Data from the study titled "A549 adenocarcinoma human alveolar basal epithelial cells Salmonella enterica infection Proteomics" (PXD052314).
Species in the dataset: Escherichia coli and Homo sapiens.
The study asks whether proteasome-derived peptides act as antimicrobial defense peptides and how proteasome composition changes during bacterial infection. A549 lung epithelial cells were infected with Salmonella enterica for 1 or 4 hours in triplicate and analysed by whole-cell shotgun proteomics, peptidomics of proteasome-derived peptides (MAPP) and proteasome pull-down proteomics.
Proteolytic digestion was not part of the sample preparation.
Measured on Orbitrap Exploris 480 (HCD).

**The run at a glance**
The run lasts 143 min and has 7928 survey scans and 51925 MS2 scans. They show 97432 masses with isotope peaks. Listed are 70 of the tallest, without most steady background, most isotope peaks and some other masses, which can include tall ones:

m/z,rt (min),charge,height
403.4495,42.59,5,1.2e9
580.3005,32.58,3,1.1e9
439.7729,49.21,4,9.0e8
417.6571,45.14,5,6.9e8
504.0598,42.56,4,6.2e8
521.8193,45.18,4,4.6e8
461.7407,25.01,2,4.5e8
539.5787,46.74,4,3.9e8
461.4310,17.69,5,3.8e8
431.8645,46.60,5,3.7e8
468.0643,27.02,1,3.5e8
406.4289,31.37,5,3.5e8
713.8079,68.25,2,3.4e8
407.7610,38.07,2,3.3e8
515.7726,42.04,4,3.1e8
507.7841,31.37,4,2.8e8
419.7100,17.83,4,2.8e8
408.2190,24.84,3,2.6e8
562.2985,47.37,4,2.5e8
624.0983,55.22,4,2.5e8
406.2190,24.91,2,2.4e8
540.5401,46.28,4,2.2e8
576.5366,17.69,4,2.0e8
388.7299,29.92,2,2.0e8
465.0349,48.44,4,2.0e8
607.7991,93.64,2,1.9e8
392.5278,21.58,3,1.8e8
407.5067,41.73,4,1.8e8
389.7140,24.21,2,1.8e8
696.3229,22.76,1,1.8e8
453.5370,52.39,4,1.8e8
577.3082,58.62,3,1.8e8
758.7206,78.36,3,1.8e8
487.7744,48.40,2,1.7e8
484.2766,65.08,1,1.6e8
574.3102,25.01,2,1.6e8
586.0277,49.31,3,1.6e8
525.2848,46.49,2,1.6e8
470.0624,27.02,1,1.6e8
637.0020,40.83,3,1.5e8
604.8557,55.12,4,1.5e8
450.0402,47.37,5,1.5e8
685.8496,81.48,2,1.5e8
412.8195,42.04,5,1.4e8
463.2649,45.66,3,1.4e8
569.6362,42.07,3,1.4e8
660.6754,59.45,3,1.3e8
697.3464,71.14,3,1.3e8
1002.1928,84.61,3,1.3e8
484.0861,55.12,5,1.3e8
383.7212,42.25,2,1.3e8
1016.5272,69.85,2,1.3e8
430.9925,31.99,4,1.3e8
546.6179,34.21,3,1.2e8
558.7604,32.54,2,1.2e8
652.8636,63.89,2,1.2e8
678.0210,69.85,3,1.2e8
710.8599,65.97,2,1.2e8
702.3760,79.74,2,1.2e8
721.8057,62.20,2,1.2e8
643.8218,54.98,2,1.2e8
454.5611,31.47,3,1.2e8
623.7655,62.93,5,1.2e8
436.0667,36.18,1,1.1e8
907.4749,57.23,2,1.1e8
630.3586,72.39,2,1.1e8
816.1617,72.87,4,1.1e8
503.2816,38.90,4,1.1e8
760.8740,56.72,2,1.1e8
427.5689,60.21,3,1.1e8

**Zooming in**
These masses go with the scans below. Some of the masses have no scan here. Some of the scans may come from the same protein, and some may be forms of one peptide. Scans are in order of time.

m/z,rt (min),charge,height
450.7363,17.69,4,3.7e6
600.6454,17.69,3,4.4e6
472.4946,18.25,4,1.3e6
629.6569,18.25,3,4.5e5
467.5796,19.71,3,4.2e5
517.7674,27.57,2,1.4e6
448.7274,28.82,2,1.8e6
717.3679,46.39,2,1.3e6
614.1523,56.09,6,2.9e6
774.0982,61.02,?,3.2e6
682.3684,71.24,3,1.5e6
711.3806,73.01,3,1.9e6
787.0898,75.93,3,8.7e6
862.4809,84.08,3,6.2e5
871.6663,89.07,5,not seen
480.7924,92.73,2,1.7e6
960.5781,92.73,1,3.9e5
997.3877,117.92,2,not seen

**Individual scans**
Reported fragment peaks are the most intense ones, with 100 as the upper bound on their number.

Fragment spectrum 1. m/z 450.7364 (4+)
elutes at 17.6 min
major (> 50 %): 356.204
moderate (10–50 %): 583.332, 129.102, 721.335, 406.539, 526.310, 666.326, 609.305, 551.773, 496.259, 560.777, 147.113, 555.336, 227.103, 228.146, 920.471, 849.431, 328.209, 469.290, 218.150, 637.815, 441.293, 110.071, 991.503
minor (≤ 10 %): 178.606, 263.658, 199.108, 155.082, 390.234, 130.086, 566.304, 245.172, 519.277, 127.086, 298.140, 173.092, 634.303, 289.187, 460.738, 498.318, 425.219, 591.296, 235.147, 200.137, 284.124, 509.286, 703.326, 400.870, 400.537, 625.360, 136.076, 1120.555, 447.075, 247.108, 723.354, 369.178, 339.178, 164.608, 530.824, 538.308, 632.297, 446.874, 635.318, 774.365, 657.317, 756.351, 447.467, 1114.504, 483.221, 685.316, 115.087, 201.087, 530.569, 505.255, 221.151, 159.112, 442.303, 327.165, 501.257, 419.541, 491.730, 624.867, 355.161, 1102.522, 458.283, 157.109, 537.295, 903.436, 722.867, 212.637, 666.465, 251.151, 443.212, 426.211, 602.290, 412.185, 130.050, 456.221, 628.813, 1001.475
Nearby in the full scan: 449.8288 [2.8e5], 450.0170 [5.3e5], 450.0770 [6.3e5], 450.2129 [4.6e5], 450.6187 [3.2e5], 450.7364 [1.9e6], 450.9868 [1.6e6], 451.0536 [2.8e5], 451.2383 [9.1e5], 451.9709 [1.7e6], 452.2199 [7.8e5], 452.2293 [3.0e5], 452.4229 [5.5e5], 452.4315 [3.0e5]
Ranking:
1. RAQLGGPEAAKSDETAAK [almost certain]
Protein: Heat shock protein beta-1 (HSPB1, P04792)
Peak identities:
* 127.09 = internal GP-CO
* 129.10 = y1-H2O
* 130.09 = y1-NH3
* 147.11 = y1
* 155.08 = internal GP
* 173.09 = internal TA
* 178.61 = b3++
* 199.11 = internal PE-CO
* 201.09 = internal EA
* 218.15 = y2
* 227.10 = internal PE
* 228.15 = b2
* 235.15 = b4++
* 263.66 = b5++
* 284.12 = internal GPE
* 289.19 = y3
* 298.14 = internal PEA
* 328.21 = a3
* 339.18 = b3-NH3
* 355.16 = internal GPEA
* 356.20 = b3
* 369.18 = internal PEAA
* 390.23 = y4
* 406.54 = y12+++
* 425.22 = y8++
* 441.29 = a4
* 460.74 = y9++
* 469.29 = b4
* 496.26 = y10++
* 498.32 = a5
* 509.29 = b5-NH3
* 519.28 = y5
* 526.31 = b5
* 551.77 = y11-H2O++
* 555.34 = a6
* 560.78 = y11++
* 566.30 = b6-NH3
* 583.33 = b6
* 609.31 = y12++
* 628.81 = y13-H2O++
* 634.30 = y6
* 637.82 = y13++
* 657.32 = y14-H2O++
* 666.33 = y14++
* 703.33 = y7-H2O
* 721.34 = y7
* 722.87 = y15++
* 849.43 = y8
* 903.44 = y9-NH3
* 920.47 = y9
* 991.50 = y10
* 1120.56 = y11

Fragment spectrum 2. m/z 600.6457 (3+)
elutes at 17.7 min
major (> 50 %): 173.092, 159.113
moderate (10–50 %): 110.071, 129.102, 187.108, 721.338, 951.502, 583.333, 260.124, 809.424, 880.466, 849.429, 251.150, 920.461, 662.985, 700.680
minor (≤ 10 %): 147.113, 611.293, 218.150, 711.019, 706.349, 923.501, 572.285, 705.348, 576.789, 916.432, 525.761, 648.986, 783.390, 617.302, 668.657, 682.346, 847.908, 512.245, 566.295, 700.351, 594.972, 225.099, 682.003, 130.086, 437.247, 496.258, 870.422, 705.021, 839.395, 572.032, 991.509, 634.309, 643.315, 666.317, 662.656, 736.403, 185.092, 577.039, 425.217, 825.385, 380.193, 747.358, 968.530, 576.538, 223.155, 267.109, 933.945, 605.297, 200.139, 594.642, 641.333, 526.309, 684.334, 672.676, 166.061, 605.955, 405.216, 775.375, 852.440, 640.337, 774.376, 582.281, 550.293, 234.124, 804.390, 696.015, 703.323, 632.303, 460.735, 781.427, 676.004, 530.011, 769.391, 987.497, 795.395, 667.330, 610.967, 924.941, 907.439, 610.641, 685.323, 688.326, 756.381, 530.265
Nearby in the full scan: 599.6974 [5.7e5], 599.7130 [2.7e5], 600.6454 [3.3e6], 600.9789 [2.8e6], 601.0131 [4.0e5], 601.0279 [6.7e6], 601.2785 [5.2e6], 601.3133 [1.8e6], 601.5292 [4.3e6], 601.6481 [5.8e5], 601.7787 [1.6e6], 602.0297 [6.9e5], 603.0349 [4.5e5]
Same neutral mass as scan 1, at another charge and at about the same time. The peaks in common include scan 1's y7, y8, y8++, y9, y9++, y10, y10++ and y14++.
Ranking:
1. RAQLGGPEAAKSDETAAK [almost certain]
Protein: Heat shock protein beta-1 (HSPB1, P04792)
Peak identities:
* 129.10 = y1-H2O
* 130.09 = y1-NH3
* 147.11 = y1
* 187.11 = y4-NH3++
* 200.14 = y2-H2O
* 218.15 = y2
* 405.22 = b8++
* 425.22 = y8++
* 460.74 = y9++
* 496.26 = y10++
* 526.31 = b5
* 566.30 = b6-NH3
* 583.33 = b6
* 594.64 = p-H2O+++
* 594.97 = p-NH3+++
* 634.31 = y6
* 641.33 = b13++
* 666.32 = y14++
* 703.32 = y7-H2O
* 721.34 = y7
* 747.36 = b15-H2O++
* 756.38 = b15++
* 781.43 = a8
* 783.39 = b16-NH3++
* 809.42 = b8
* 849.43 = y8
* 880.47 = b9
* 920.46 = y9
* 923.50 = a10
* 951.50 = b10
* 991.51 = y10

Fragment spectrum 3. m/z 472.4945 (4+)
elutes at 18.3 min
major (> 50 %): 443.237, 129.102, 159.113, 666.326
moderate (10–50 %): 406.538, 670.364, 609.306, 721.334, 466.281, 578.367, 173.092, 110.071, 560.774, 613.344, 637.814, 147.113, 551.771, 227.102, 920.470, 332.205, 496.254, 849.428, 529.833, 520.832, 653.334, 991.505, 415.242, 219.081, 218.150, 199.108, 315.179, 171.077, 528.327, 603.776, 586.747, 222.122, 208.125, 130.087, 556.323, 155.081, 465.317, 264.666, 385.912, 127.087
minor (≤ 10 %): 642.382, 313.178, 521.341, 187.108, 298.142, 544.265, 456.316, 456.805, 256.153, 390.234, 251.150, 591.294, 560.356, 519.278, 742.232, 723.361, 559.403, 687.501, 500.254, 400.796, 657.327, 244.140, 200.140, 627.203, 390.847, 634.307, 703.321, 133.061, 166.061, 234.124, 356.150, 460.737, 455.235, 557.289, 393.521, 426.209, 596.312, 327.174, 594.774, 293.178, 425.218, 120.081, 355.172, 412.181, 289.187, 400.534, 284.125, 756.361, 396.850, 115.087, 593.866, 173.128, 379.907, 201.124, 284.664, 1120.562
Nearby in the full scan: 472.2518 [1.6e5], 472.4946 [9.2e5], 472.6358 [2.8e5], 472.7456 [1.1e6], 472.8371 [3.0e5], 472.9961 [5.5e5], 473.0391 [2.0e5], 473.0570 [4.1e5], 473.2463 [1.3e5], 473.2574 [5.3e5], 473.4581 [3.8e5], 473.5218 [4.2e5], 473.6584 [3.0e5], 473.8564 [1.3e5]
Against scan 1, this peptide measures about 87.03 Da heavier. Recurring here: scan 1's y9++, y10, y10++, y11++, y12++, y12+++, y13++ and y14++. Moved by the same mass, divided by the ion's charge: scan 1's b2 to 315.18 (b3 here), b3 to 443.24 (b4 here), b3++ to 222.12 (b4++ here), b4 to 556.32 (b5 here), b5 to 613.34 (b6 here).
Ranking:
1. SRAQLGGPEAAKSDETAAK [almost certain]
Protein: Heat shock protein beta-1 (HSPB1, P04792)
Peak identities:
* 127.09 = internal GP-CO
* 129.10 = y1-H2O
* 130.09 = y1-NH3
* 147.11 = y1
* 155.08 = internal GP
* 173.09 = internal TA
* 187.11 = y4-NH3++
* 199.11 = internal PE-CO
* 200.14 = y2-H2O
* 201.12 = y2-NH3
* 218.15 = y2
* 222.12 = b4++
* 227.10 = internal PE
* 244.14 = b2
* 284.13 = internal GPE
* 289.19 = y3
* 298.14 = internal PEA
* 315.18 = b3
* 327.17 = b7-NH3++
* 390.23 = y4
* 406.54 = y12+++
* 415.24 = a4
* 425.22 = y8++
* 426.21 = b4-NH3
* 443.24 = b4
* 460.74 = y9++
* 496.25 = y10++
* 519.28 = y5
* 528.33 = a5
* 551.77 = y11-H2O++
* 556.32 = b5
* 560.77 = y11++
* 596.31 = b6-NH3
* 609.31 = y12++
* 613.34 = b6
* 634.31 = y6
* 637.81 = y13++
* 653.33 = b7-NH3
* 657.33 = y14-H2O++
* 666.33 = y14++
* 670.36 = b7
* 703.32 = y7-H2O
* 721.33 = y7
* 849.43 = y8
* 920.47 = y9
* 991.51 = y10

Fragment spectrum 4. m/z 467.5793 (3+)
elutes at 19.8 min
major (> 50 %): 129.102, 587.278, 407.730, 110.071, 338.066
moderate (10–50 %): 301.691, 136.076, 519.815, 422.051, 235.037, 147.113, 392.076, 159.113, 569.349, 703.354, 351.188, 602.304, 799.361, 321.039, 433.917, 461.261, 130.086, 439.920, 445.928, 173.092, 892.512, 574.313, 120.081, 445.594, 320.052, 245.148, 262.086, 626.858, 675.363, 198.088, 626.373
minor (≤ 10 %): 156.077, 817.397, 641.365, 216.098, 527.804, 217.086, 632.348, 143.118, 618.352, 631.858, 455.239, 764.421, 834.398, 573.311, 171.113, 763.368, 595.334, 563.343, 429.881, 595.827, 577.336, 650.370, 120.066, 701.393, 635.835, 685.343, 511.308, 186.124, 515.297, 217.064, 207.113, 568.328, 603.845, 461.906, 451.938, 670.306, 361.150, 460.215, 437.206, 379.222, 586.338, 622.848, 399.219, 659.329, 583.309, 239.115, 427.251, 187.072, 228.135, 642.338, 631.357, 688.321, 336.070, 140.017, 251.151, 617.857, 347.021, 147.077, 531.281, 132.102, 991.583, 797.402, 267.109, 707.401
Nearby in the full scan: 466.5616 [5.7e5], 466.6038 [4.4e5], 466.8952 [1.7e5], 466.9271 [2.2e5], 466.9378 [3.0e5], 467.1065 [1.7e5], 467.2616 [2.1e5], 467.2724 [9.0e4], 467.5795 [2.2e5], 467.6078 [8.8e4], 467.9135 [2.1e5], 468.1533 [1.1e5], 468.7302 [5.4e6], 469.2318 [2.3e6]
Ranking: no peptide assigned

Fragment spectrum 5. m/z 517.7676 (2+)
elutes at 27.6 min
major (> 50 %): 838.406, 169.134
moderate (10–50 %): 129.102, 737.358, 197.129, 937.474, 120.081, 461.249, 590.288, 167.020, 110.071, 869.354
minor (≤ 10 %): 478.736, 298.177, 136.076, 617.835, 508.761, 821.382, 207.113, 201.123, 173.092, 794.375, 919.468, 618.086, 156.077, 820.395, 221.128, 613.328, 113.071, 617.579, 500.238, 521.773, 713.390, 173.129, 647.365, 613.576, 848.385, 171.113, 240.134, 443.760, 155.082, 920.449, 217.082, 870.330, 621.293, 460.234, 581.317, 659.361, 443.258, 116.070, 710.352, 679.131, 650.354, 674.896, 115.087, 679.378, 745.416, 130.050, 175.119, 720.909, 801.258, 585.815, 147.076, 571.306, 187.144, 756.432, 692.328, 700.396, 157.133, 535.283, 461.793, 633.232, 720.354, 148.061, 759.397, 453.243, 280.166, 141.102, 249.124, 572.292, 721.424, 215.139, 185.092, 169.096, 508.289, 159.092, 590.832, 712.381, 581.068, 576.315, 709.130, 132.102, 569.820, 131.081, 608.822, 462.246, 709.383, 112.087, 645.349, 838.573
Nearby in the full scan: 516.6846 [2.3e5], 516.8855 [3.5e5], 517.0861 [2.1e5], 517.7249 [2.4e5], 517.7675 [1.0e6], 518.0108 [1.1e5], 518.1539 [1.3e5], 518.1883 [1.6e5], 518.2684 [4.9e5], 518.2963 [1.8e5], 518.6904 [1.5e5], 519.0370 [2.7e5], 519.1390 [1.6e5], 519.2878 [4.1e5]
Ranking:
1. PVTFESRAQ [almost certain]
Protein: Heat shock protein beta-1 (HSPB1, P04792)
Peak identities:
* 112.09 = imm(R-NH3)
* 120.08 = imm(F)
* 130.05 = y1-NH3
* 147.08 = y1
* 169.13 = a2
* 173.13 = internal VT-CO
* 197.13 = b2
* 201.12 = internal VT
* 217.08 = internal ES
* 221.13 = internal TF-CO
* 249.12 = internal TF
* 280.17 = b3-H2O
* 298.18 = b3
* 460.23 = y8-H2O++
* 461.25 = y4
* 508.76 = p-H2O++
* 590.29 = y5
* 737.36 = y6
* 820.40 = y7-H2O
* 821.38 = y7-NH3
* 838.41 = y7
* 919.47 = y8-H2O
* 920.45 = y8-NH3
* 937.47 = y8

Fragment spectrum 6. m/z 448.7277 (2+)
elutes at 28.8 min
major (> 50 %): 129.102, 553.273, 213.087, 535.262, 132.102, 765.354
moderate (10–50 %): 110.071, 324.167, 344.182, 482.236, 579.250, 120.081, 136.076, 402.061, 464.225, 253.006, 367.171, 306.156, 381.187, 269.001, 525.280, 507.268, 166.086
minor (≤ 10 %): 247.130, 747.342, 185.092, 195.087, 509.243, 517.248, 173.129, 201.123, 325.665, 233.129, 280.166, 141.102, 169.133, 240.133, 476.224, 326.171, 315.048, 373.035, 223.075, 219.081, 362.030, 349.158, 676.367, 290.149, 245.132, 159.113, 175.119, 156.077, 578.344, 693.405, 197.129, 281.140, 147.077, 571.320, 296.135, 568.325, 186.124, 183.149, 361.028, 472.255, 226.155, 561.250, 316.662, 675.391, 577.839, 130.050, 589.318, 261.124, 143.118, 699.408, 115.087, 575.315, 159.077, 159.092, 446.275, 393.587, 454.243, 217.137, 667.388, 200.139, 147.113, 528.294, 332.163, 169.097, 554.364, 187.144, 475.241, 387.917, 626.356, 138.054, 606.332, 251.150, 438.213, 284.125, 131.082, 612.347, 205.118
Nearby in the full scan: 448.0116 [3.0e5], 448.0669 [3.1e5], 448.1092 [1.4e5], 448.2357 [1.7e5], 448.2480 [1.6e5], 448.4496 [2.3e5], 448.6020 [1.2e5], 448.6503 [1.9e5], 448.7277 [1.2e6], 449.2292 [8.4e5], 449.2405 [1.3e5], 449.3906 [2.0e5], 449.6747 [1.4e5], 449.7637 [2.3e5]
Ranking:
1. SVHGTAPDI [almost certain]
Protein: Isocitrate dehydrogenase [NAD] subunit alpha, mitochondrial (IDH3A, P50213)
Peak identities:
* 110.07 = imm(H)
* 131.08 = internal GT-CO
* 132.10 = y1
* 159.08 = internal GT
* 159.11 = a2
* 169.10 = b2-H2O
* 185.09 = internal PD-CO
* 195.09 = internal HG
* 213.09 = internal PD
* 247.13 = y2
* 284.13 = internal APD
* 296.14 = internal HGT
* 306.16 = b3-H2O
* 316.66 = b7-H2O++
* 324.17 = b3
* 325.67 = b7++
* 326.17 = y3-H2O
* 344.18 = y3
* 367.17 = internal HGTA
* 381.19 = b4
* 454.24 = a5
* 464.23 = b5-H2O
* 482.24 = b5
* 525.28 = a6
* 535.26 = b6-H2O
* 553.27 = b6
* 747.34 = b8-H2O
* 765.35 = b8

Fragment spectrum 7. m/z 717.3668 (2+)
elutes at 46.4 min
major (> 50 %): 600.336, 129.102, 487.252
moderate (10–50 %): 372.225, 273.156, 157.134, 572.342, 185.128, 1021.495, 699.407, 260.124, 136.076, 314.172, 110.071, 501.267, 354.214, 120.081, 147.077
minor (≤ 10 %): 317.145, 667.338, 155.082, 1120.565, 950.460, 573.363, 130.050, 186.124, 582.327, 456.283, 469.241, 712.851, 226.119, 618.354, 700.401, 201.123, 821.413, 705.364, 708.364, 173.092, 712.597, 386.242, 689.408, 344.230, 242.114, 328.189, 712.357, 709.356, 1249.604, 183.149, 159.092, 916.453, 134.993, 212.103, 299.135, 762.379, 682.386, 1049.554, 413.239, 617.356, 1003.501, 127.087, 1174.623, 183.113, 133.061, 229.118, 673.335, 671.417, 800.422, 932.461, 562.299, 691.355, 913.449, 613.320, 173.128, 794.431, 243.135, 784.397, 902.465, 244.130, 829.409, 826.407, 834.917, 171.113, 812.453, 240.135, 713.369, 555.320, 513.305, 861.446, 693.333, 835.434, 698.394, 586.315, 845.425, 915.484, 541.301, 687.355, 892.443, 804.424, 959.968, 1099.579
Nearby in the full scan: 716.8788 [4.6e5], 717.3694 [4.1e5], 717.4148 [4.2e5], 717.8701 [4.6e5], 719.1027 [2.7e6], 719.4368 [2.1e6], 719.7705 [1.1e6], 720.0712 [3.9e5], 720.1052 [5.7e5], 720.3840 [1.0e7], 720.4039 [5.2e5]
Ranking:
1. ALEVAEKAGTFGPGS [almost certain]
Protein: Trafficking protein particle complex subunit 4 (TRAPPC4, Q9Y296)
Peak identities:
* 120.08 = imm(F)
* 157.13 = a2
* 185.13 = b2
* 212.10 = internal GPG
* 242.11 = y3-H2O
* 260.12 = y3
* 299.14 = y4-H2O
* 314.17 = b3
* 317.15 = y4
* 413.24 = b4
* 613.32 = b6
* 673.34 = y14-NH3++
* 708.36 = p-H2O++
* 812.45 = b8
* 821.41 = y9
* 950.46 = y10
* 1021.50 = y11
* 1099.58 = b11-H2O
* 1120.57 = y12
* 1249.60 = y13

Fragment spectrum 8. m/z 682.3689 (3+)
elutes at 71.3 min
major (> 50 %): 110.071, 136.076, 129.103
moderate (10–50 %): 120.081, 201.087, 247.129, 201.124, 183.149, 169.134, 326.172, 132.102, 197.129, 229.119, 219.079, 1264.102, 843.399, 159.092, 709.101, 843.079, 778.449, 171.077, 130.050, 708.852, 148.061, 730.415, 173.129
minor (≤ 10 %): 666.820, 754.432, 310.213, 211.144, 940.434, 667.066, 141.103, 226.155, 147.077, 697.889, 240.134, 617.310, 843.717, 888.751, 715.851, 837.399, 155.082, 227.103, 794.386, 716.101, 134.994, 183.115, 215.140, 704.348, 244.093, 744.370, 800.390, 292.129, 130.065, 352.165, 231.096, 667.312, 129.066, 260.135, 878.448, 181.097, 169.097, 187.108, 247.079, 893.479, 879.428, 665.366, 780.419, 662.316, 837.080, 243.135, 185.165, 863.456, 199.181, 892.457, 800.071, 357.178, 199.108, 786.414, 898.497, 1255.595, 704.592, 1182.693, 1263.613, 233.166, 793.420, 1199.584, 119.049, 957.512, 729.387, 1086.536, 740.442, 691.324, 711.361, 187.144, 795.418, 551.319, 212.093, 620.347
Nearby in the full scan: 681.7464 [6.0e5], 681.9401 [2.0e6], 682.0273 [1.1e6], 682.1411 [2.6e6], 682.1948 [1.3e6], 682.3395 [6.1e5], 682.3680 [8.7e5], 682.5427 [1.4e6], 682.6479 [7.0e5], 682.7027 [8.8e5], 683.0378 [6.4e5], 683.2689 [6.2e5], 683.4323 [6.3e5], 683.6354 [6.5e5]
Ranking:
1. PIDPKNIPKYDLLYQDI [almost certain]
Protein: Thioredoxin-like protein 4B (TXNL4B, Q9NX01)
Peak identities:
* 132.10 = y1
* 136.08 = imm(Y)
* 183.15 = a2
* 211.14 = b2
* 229.12 = y2-H2O
* 247.13 = y2
* 326.17 = b3
* 357.18 = y3-H2O
* 551.32 = b5
* 665.37 = b6
* 697.89 = b12++
* 730.42 = internal PKYDLL
* 754.43 = b13++
* 778.45 = b7
* 957.51 = b16++

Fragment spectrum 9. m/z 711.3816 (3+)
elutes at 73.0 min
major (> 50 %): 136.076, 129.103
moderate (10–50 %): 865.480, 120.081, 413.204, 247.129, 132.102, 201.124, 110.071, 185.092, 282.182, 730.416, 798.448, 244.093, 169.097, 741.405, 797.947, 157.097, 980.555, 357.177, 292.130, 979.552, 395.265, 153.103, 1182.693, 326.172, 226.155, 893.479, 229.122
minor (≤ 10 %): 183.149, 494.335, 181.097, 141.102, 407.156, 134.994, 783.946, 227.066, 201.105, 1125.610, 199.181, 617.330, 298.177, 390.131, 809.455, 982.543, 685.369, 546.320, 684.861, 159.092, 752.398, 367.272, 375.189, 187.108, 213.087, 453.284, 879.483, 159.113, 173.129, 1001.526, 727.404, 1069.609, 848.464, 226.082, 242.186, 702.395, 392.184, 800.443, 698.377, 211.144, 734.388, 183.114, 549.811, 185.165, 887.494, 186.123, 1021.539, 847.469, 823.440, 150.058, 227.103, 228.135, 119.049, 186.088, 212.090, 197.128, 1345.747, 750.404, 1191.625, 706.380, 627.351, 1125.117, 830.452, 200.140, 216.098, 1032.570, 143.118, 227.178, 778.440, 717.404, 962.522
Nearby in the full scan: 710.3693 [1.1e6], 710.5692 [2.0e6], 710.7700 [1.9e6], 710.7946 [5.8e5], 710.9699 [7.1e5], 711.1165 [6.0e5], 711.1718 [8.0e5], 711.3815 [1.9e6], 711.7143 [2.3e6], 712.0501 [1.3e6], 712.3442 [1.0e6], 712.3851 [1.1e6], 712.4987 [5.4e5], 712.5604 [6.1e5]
Relative to scan 8, this peptide measures about 87.04 Da heavier. Shared peaks include scan 8's y1 and y2. Moved by the same mass, divided by the ion's charge: that scan's b2 to 298.18 (b3 here), b3 to 413.20 (b4 here), b6 to 752.40 (b7 here), b7 to 865.48 (b8 here), b12++ to 741.41 (b13++ here).
Ranking:
1. SPIDPKNIPKYDLLYQDI [almost certain]
Protein: Thioredoxin-like protein 4B (TXNL4B, Q9NX01)
Peak identities:
* 132.10 = y1
* 136.08 = imm(Y)
* 157.10 = a2
* 185.09 = b2
* 229.12 = y2-H2O
* 247.13 = y2
* 298.18 = b3
* 326.17 = internal PID
* 357.18 = y3-H2O
* 375.19 = y3
* 392.18 = internal YDL
* 407.16 = internal YQD
* 413.20 = b4
* 453.28 = internal PKNI
* 617.33 = internal PKYDL
* 627.35 = b11++
* 684.86 = b12++
* 685.37 = b12++ M+1
* 730.42 = internal PKYDLL
* 734.39 = b7-H2O
* 741.41 = b13++
* 752.40 = b7
* 797.95 = b14++
* 798.45 = b14++ M+1
* 847.47 = b8-H2O
* 865.48 = b8
* 879.48 = b15++

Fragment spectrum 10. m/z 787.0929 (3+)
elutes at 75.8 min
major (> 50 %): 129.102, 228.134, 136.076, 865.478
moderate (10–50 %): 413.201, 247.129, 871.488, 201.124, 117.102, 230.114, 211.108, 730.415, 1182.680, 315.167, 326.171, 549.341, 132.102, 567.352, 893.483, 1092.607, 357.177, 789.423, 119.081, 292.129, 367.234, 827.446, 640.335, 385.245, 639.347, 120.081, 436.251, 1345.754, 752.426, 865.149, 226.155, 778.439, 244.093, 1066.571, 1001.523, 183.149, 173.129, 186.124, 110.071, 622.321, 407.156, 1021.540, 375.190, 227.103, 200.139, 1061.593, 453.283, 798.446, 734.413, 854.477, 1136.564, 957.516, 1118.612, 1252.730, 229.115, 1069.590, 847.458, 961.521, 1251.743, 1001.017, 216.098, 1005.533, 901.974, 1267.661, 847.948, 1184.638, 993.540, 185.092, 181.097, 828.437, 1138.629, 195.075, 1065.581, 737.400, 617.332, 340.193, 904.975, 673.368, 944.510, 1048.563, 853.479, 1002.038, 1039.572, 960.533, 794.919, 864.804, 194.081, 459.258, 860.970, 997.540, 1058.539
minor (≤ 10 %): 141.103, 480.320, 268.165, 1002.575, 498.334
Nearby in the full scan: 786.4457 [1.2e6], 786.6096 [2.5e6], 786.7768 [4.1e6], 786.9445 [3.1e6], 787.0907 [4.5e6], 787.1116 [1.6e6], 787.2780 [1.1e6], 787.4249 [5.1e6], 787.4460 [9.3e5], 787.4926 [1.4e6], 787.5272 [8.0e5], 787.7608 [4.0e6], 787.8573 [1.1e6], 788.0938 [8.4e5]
Against scan 9, the neutral mass is about 227.13 Da heavier. Recurring here: that scan's y1, y2 and y3. Shifted by that mass: scan 9's b4 to 640.34 (b6 here), b8 to 1092.61 (b10 here).
Ranking:
1. VQSPIDPKNIPKYDLLYQDI [highly likely]
Protein: Thioredoxin-like protein 4B (TXNL4B, Q9NX01)
Peak identities:
* 132.10 = y1
* 136.08 = imm(Y)
* 200.14 = a2
* 211.11 = b2-NH3
* 228.13 = b2
* 247.13 = y2
* 315.17 = b3
* 326.17 = internal PID
* 357.18 = y3-H2O
* 375.19 = y3
* 407.16 = internal YQD
* 413.20 = internal SPID
* 453.28 = internal PKNI
* 617.33 = internal PKYDL
* 622.32 = b6-H2O
* 640.34 = b6
* 730.42 = internal PKYDLL
* 789.42 = b14-H2O++
* 865.48 = b8
* 1048.56 = b18-NH3++
* 1066.57 = y18++
* 1092.61 = b10
* 1267.66 = y10

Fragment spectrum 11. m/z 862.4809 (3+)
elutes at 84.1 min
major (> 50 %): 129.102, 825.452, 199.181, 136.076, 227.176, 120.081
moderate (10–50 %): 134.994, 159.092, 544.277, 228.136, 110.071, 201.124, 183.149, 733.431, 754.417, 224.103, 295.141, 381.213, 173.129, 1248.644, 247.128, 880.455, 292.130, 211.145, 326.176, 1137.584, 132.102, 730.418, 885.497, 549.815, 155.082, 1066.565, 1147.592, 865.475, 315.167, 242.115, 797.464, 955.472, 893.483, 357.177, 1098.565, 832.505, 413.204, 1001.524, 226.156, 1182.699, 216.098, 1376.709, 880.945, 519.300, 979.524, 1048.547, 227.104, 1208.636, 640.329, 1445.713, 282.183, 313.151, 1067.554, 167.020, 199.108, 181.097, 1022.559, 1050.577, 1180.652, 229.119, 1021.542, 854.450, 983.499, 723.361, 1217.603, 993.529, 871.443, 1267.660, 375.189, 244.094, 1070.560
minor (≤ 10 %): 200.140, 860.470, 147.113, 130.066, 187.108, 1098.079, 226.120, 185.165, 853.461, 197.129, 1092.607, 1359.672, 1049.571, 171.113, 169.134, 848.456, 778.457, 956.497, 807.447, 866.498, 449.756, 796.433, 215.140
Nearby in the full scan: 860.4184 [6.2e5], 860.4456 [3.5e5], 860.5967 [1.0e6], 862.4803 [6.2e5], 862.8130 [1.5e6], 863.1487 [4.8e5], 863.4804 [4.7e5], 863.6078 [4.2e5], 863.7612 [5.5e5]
Relative to scan 10, this peptide measures about 226.16 Da heavier. The peaks in common include that scan's y1, y2, y3, y10 and y18++. Moved by the same mass: that scan's b6 to 866.50 (b8 here).
Ranking:
1. LIVQSPIDPKNIPKYDLLYQDI [highly likely]
Protein: Thioredoxin-like protein 4B (TXNL4B, Q9NX01)
Peak identities:
* 132.10 = y1
* 136.08 = imm(Y)
* 199.18 = a2
* 227.18 = b2
* 229.12 = y2-H2O
* 247.13 = y2
* 357.18 = y3-H2O
* 375.19 = y3
* 860.47 = y14++
* 866.50 = b8
* 1066.57 = y18++
* 1267.66 = y10

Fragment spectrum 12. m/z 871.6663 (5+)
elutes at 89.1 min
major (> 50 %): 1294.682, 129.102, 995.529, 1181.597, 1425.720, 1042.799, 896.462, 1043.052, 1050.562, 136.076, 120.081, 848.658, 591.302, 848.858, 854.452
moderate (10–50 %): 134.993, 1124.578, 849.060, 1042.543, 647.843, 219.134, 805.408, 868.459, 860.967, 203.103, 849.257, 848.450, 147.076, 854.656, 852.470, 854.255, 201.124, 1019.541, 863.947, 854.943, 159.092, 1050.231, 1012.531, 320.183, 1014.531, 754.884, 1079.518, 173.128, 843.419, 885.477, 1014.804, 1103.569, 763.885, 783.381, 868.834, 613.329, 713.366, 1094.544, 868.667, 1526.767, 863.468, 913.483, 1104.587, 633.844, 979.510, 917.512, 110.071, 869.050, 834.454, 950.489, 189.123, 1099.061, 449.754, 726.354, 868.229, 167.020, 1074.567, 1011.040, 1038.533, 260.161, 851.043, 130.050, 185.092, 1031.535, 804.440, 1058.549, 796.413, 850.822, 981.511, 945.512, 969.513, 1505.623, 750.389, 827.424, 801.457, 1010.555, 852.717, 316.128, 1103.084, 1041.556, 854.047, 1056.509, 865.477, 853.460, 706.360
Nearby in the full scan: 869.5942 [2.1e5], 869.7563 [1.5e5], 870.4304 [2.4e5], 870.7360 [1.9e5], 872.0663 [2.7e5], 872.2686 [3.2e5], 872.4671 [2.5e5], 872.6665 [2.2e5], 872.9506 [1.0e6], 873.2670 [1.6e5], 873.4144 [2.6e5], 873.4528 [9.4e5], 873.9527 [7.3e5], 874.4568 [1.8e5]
Ranking: no confident match

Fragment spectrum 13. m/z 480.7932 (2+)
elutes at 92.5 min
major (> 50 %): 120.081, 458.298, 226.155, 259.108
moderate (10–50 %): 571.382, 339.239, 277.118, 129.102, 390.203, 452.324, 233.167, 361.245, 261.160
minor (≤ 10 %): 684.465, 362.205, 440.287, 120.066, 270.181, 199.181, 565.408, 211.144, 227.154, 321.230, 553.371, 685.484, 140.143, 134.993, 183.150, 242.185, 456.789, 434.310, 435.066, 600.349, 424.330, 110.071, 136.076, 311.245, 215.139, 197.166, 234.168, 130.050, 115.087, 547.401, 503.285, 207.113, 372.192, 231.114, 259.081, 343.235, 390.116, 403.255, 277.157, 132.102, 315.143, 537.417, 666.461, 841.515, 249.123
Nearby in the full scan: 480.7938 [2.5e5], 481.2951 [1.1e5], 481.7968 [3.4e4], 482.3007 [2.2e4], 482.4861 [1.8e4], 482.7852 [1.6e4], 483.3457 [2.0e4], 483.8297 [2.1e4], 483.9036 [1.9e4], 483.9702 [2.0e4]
Ranking:
1. [Acetyl]-SFLLPKLT [almost certain]
Protein: Thioredoxin-like protein 4B (TXNL4B, Q9NX01)
Peak identities:
* 120.07 = y1
* 120.08 = imm(F)
* 130.05 = b1
* 183.15 = internal LP-CO
* 211.14 = internal LP
* 215.14 = y2-H2O
* 226.16 = internal PK
* 233.17 = internal FL-CO
* 242.19 = internal KL
* 249.12 = a2
* 259.11 = b2-H2O
* 261.16 = internal FL
* 277.12 = b2
* 339.24 = internal LPK
* 343.24 = y3-H2O
* 361.25 = y3
* 362.21 = a3
* 372.19 = b3-H2O
* 390.20 = b3
* 440.29 = y4-H2O
* 452.32 = internal LLPK
* 458.30 = y4
* 503.29 = b4
* 553.37 = y5-H2O
* 571.38 = y5
* 666.46 = y6-H2O
* 684.47 = y6
* 841.52 = b7

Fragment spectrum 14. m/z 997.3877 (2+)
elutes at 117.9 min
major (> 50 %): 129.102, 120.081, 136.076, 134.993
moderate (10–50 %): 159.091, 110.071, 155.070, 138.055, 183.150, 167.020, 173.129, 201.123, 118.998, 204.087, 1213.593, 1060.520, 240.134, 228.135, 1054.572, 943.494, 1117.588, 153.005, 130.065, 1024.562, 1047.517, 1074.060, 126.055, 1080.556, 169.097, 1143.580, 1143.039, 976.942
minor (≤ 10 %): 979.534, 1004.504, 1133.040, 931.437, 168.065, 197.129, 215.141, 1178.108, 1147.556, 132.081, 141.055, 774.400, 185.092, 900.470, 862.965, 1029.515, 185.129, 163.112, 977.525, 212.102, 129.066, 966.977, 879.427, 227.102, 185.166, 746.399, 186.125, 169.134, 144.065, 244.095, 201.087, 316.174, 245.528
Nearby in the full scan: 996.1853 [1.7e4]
Ranking: not identified

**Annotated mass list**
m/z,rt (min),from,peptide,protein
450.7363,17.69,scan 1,RAQLGGPEAAKSDETAAK,HSPB1
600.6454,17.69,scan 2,RAQLGGPEAAKSDETAAK,HSPB1
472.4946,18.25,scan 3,SRAQLGGPEAAKSDETAAK,HSPB1
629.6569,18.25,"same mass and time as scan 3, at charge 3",SRAQLGGPEAAKSDETAAK,HSPB1
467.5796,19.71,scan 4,unknown,-
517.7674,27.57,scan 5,PVTFESRAQ,HSPB1
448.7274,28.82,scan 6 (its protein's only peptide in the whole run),SVHGTAPDI,IDH3A (rests on one peptide)
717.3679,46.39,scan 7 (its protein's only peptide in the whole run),ALEVAEKAGTFGPGS,TRAPPC4 (rests on one peptide)
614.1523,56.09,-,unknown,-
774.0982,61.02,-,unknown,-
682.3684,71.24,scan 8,PIDPKNIPKYDLLYQDI,TXNL4B
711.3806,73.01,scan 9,SPIDPKNIPKYDLLYQDI,TXNL4B
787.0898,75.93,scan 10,VQSPIDPKNIPKYDLLYQDI,TXNL4B
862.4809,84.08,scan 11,LIVQSPIDPKNIPKYDLLYQDI,TXNL4B
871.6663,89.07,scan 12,unknown,-
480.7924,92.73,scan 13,[Acetyl]-SFLLPKLT,TXNL4B
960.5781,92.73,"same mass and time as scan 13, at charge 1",[Acetyl]-SFLLPKLT,TXNL4B
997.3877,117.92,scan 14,unknown,-

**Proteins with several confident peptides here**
- Scans 1, 2, 3 and 5: 3 peptides of Heat shock protein beta-1 (HSPB1, P04792). These scans cover residues 182-205 of its 205 residues.
- Scans 8, 9, 10, 11 and 13: 5 peptides of Thioredoxin-like protein 4B (TXNL4B, Q9NX01). These scans cover residues 2-9 and 128-149 of its 149 residues.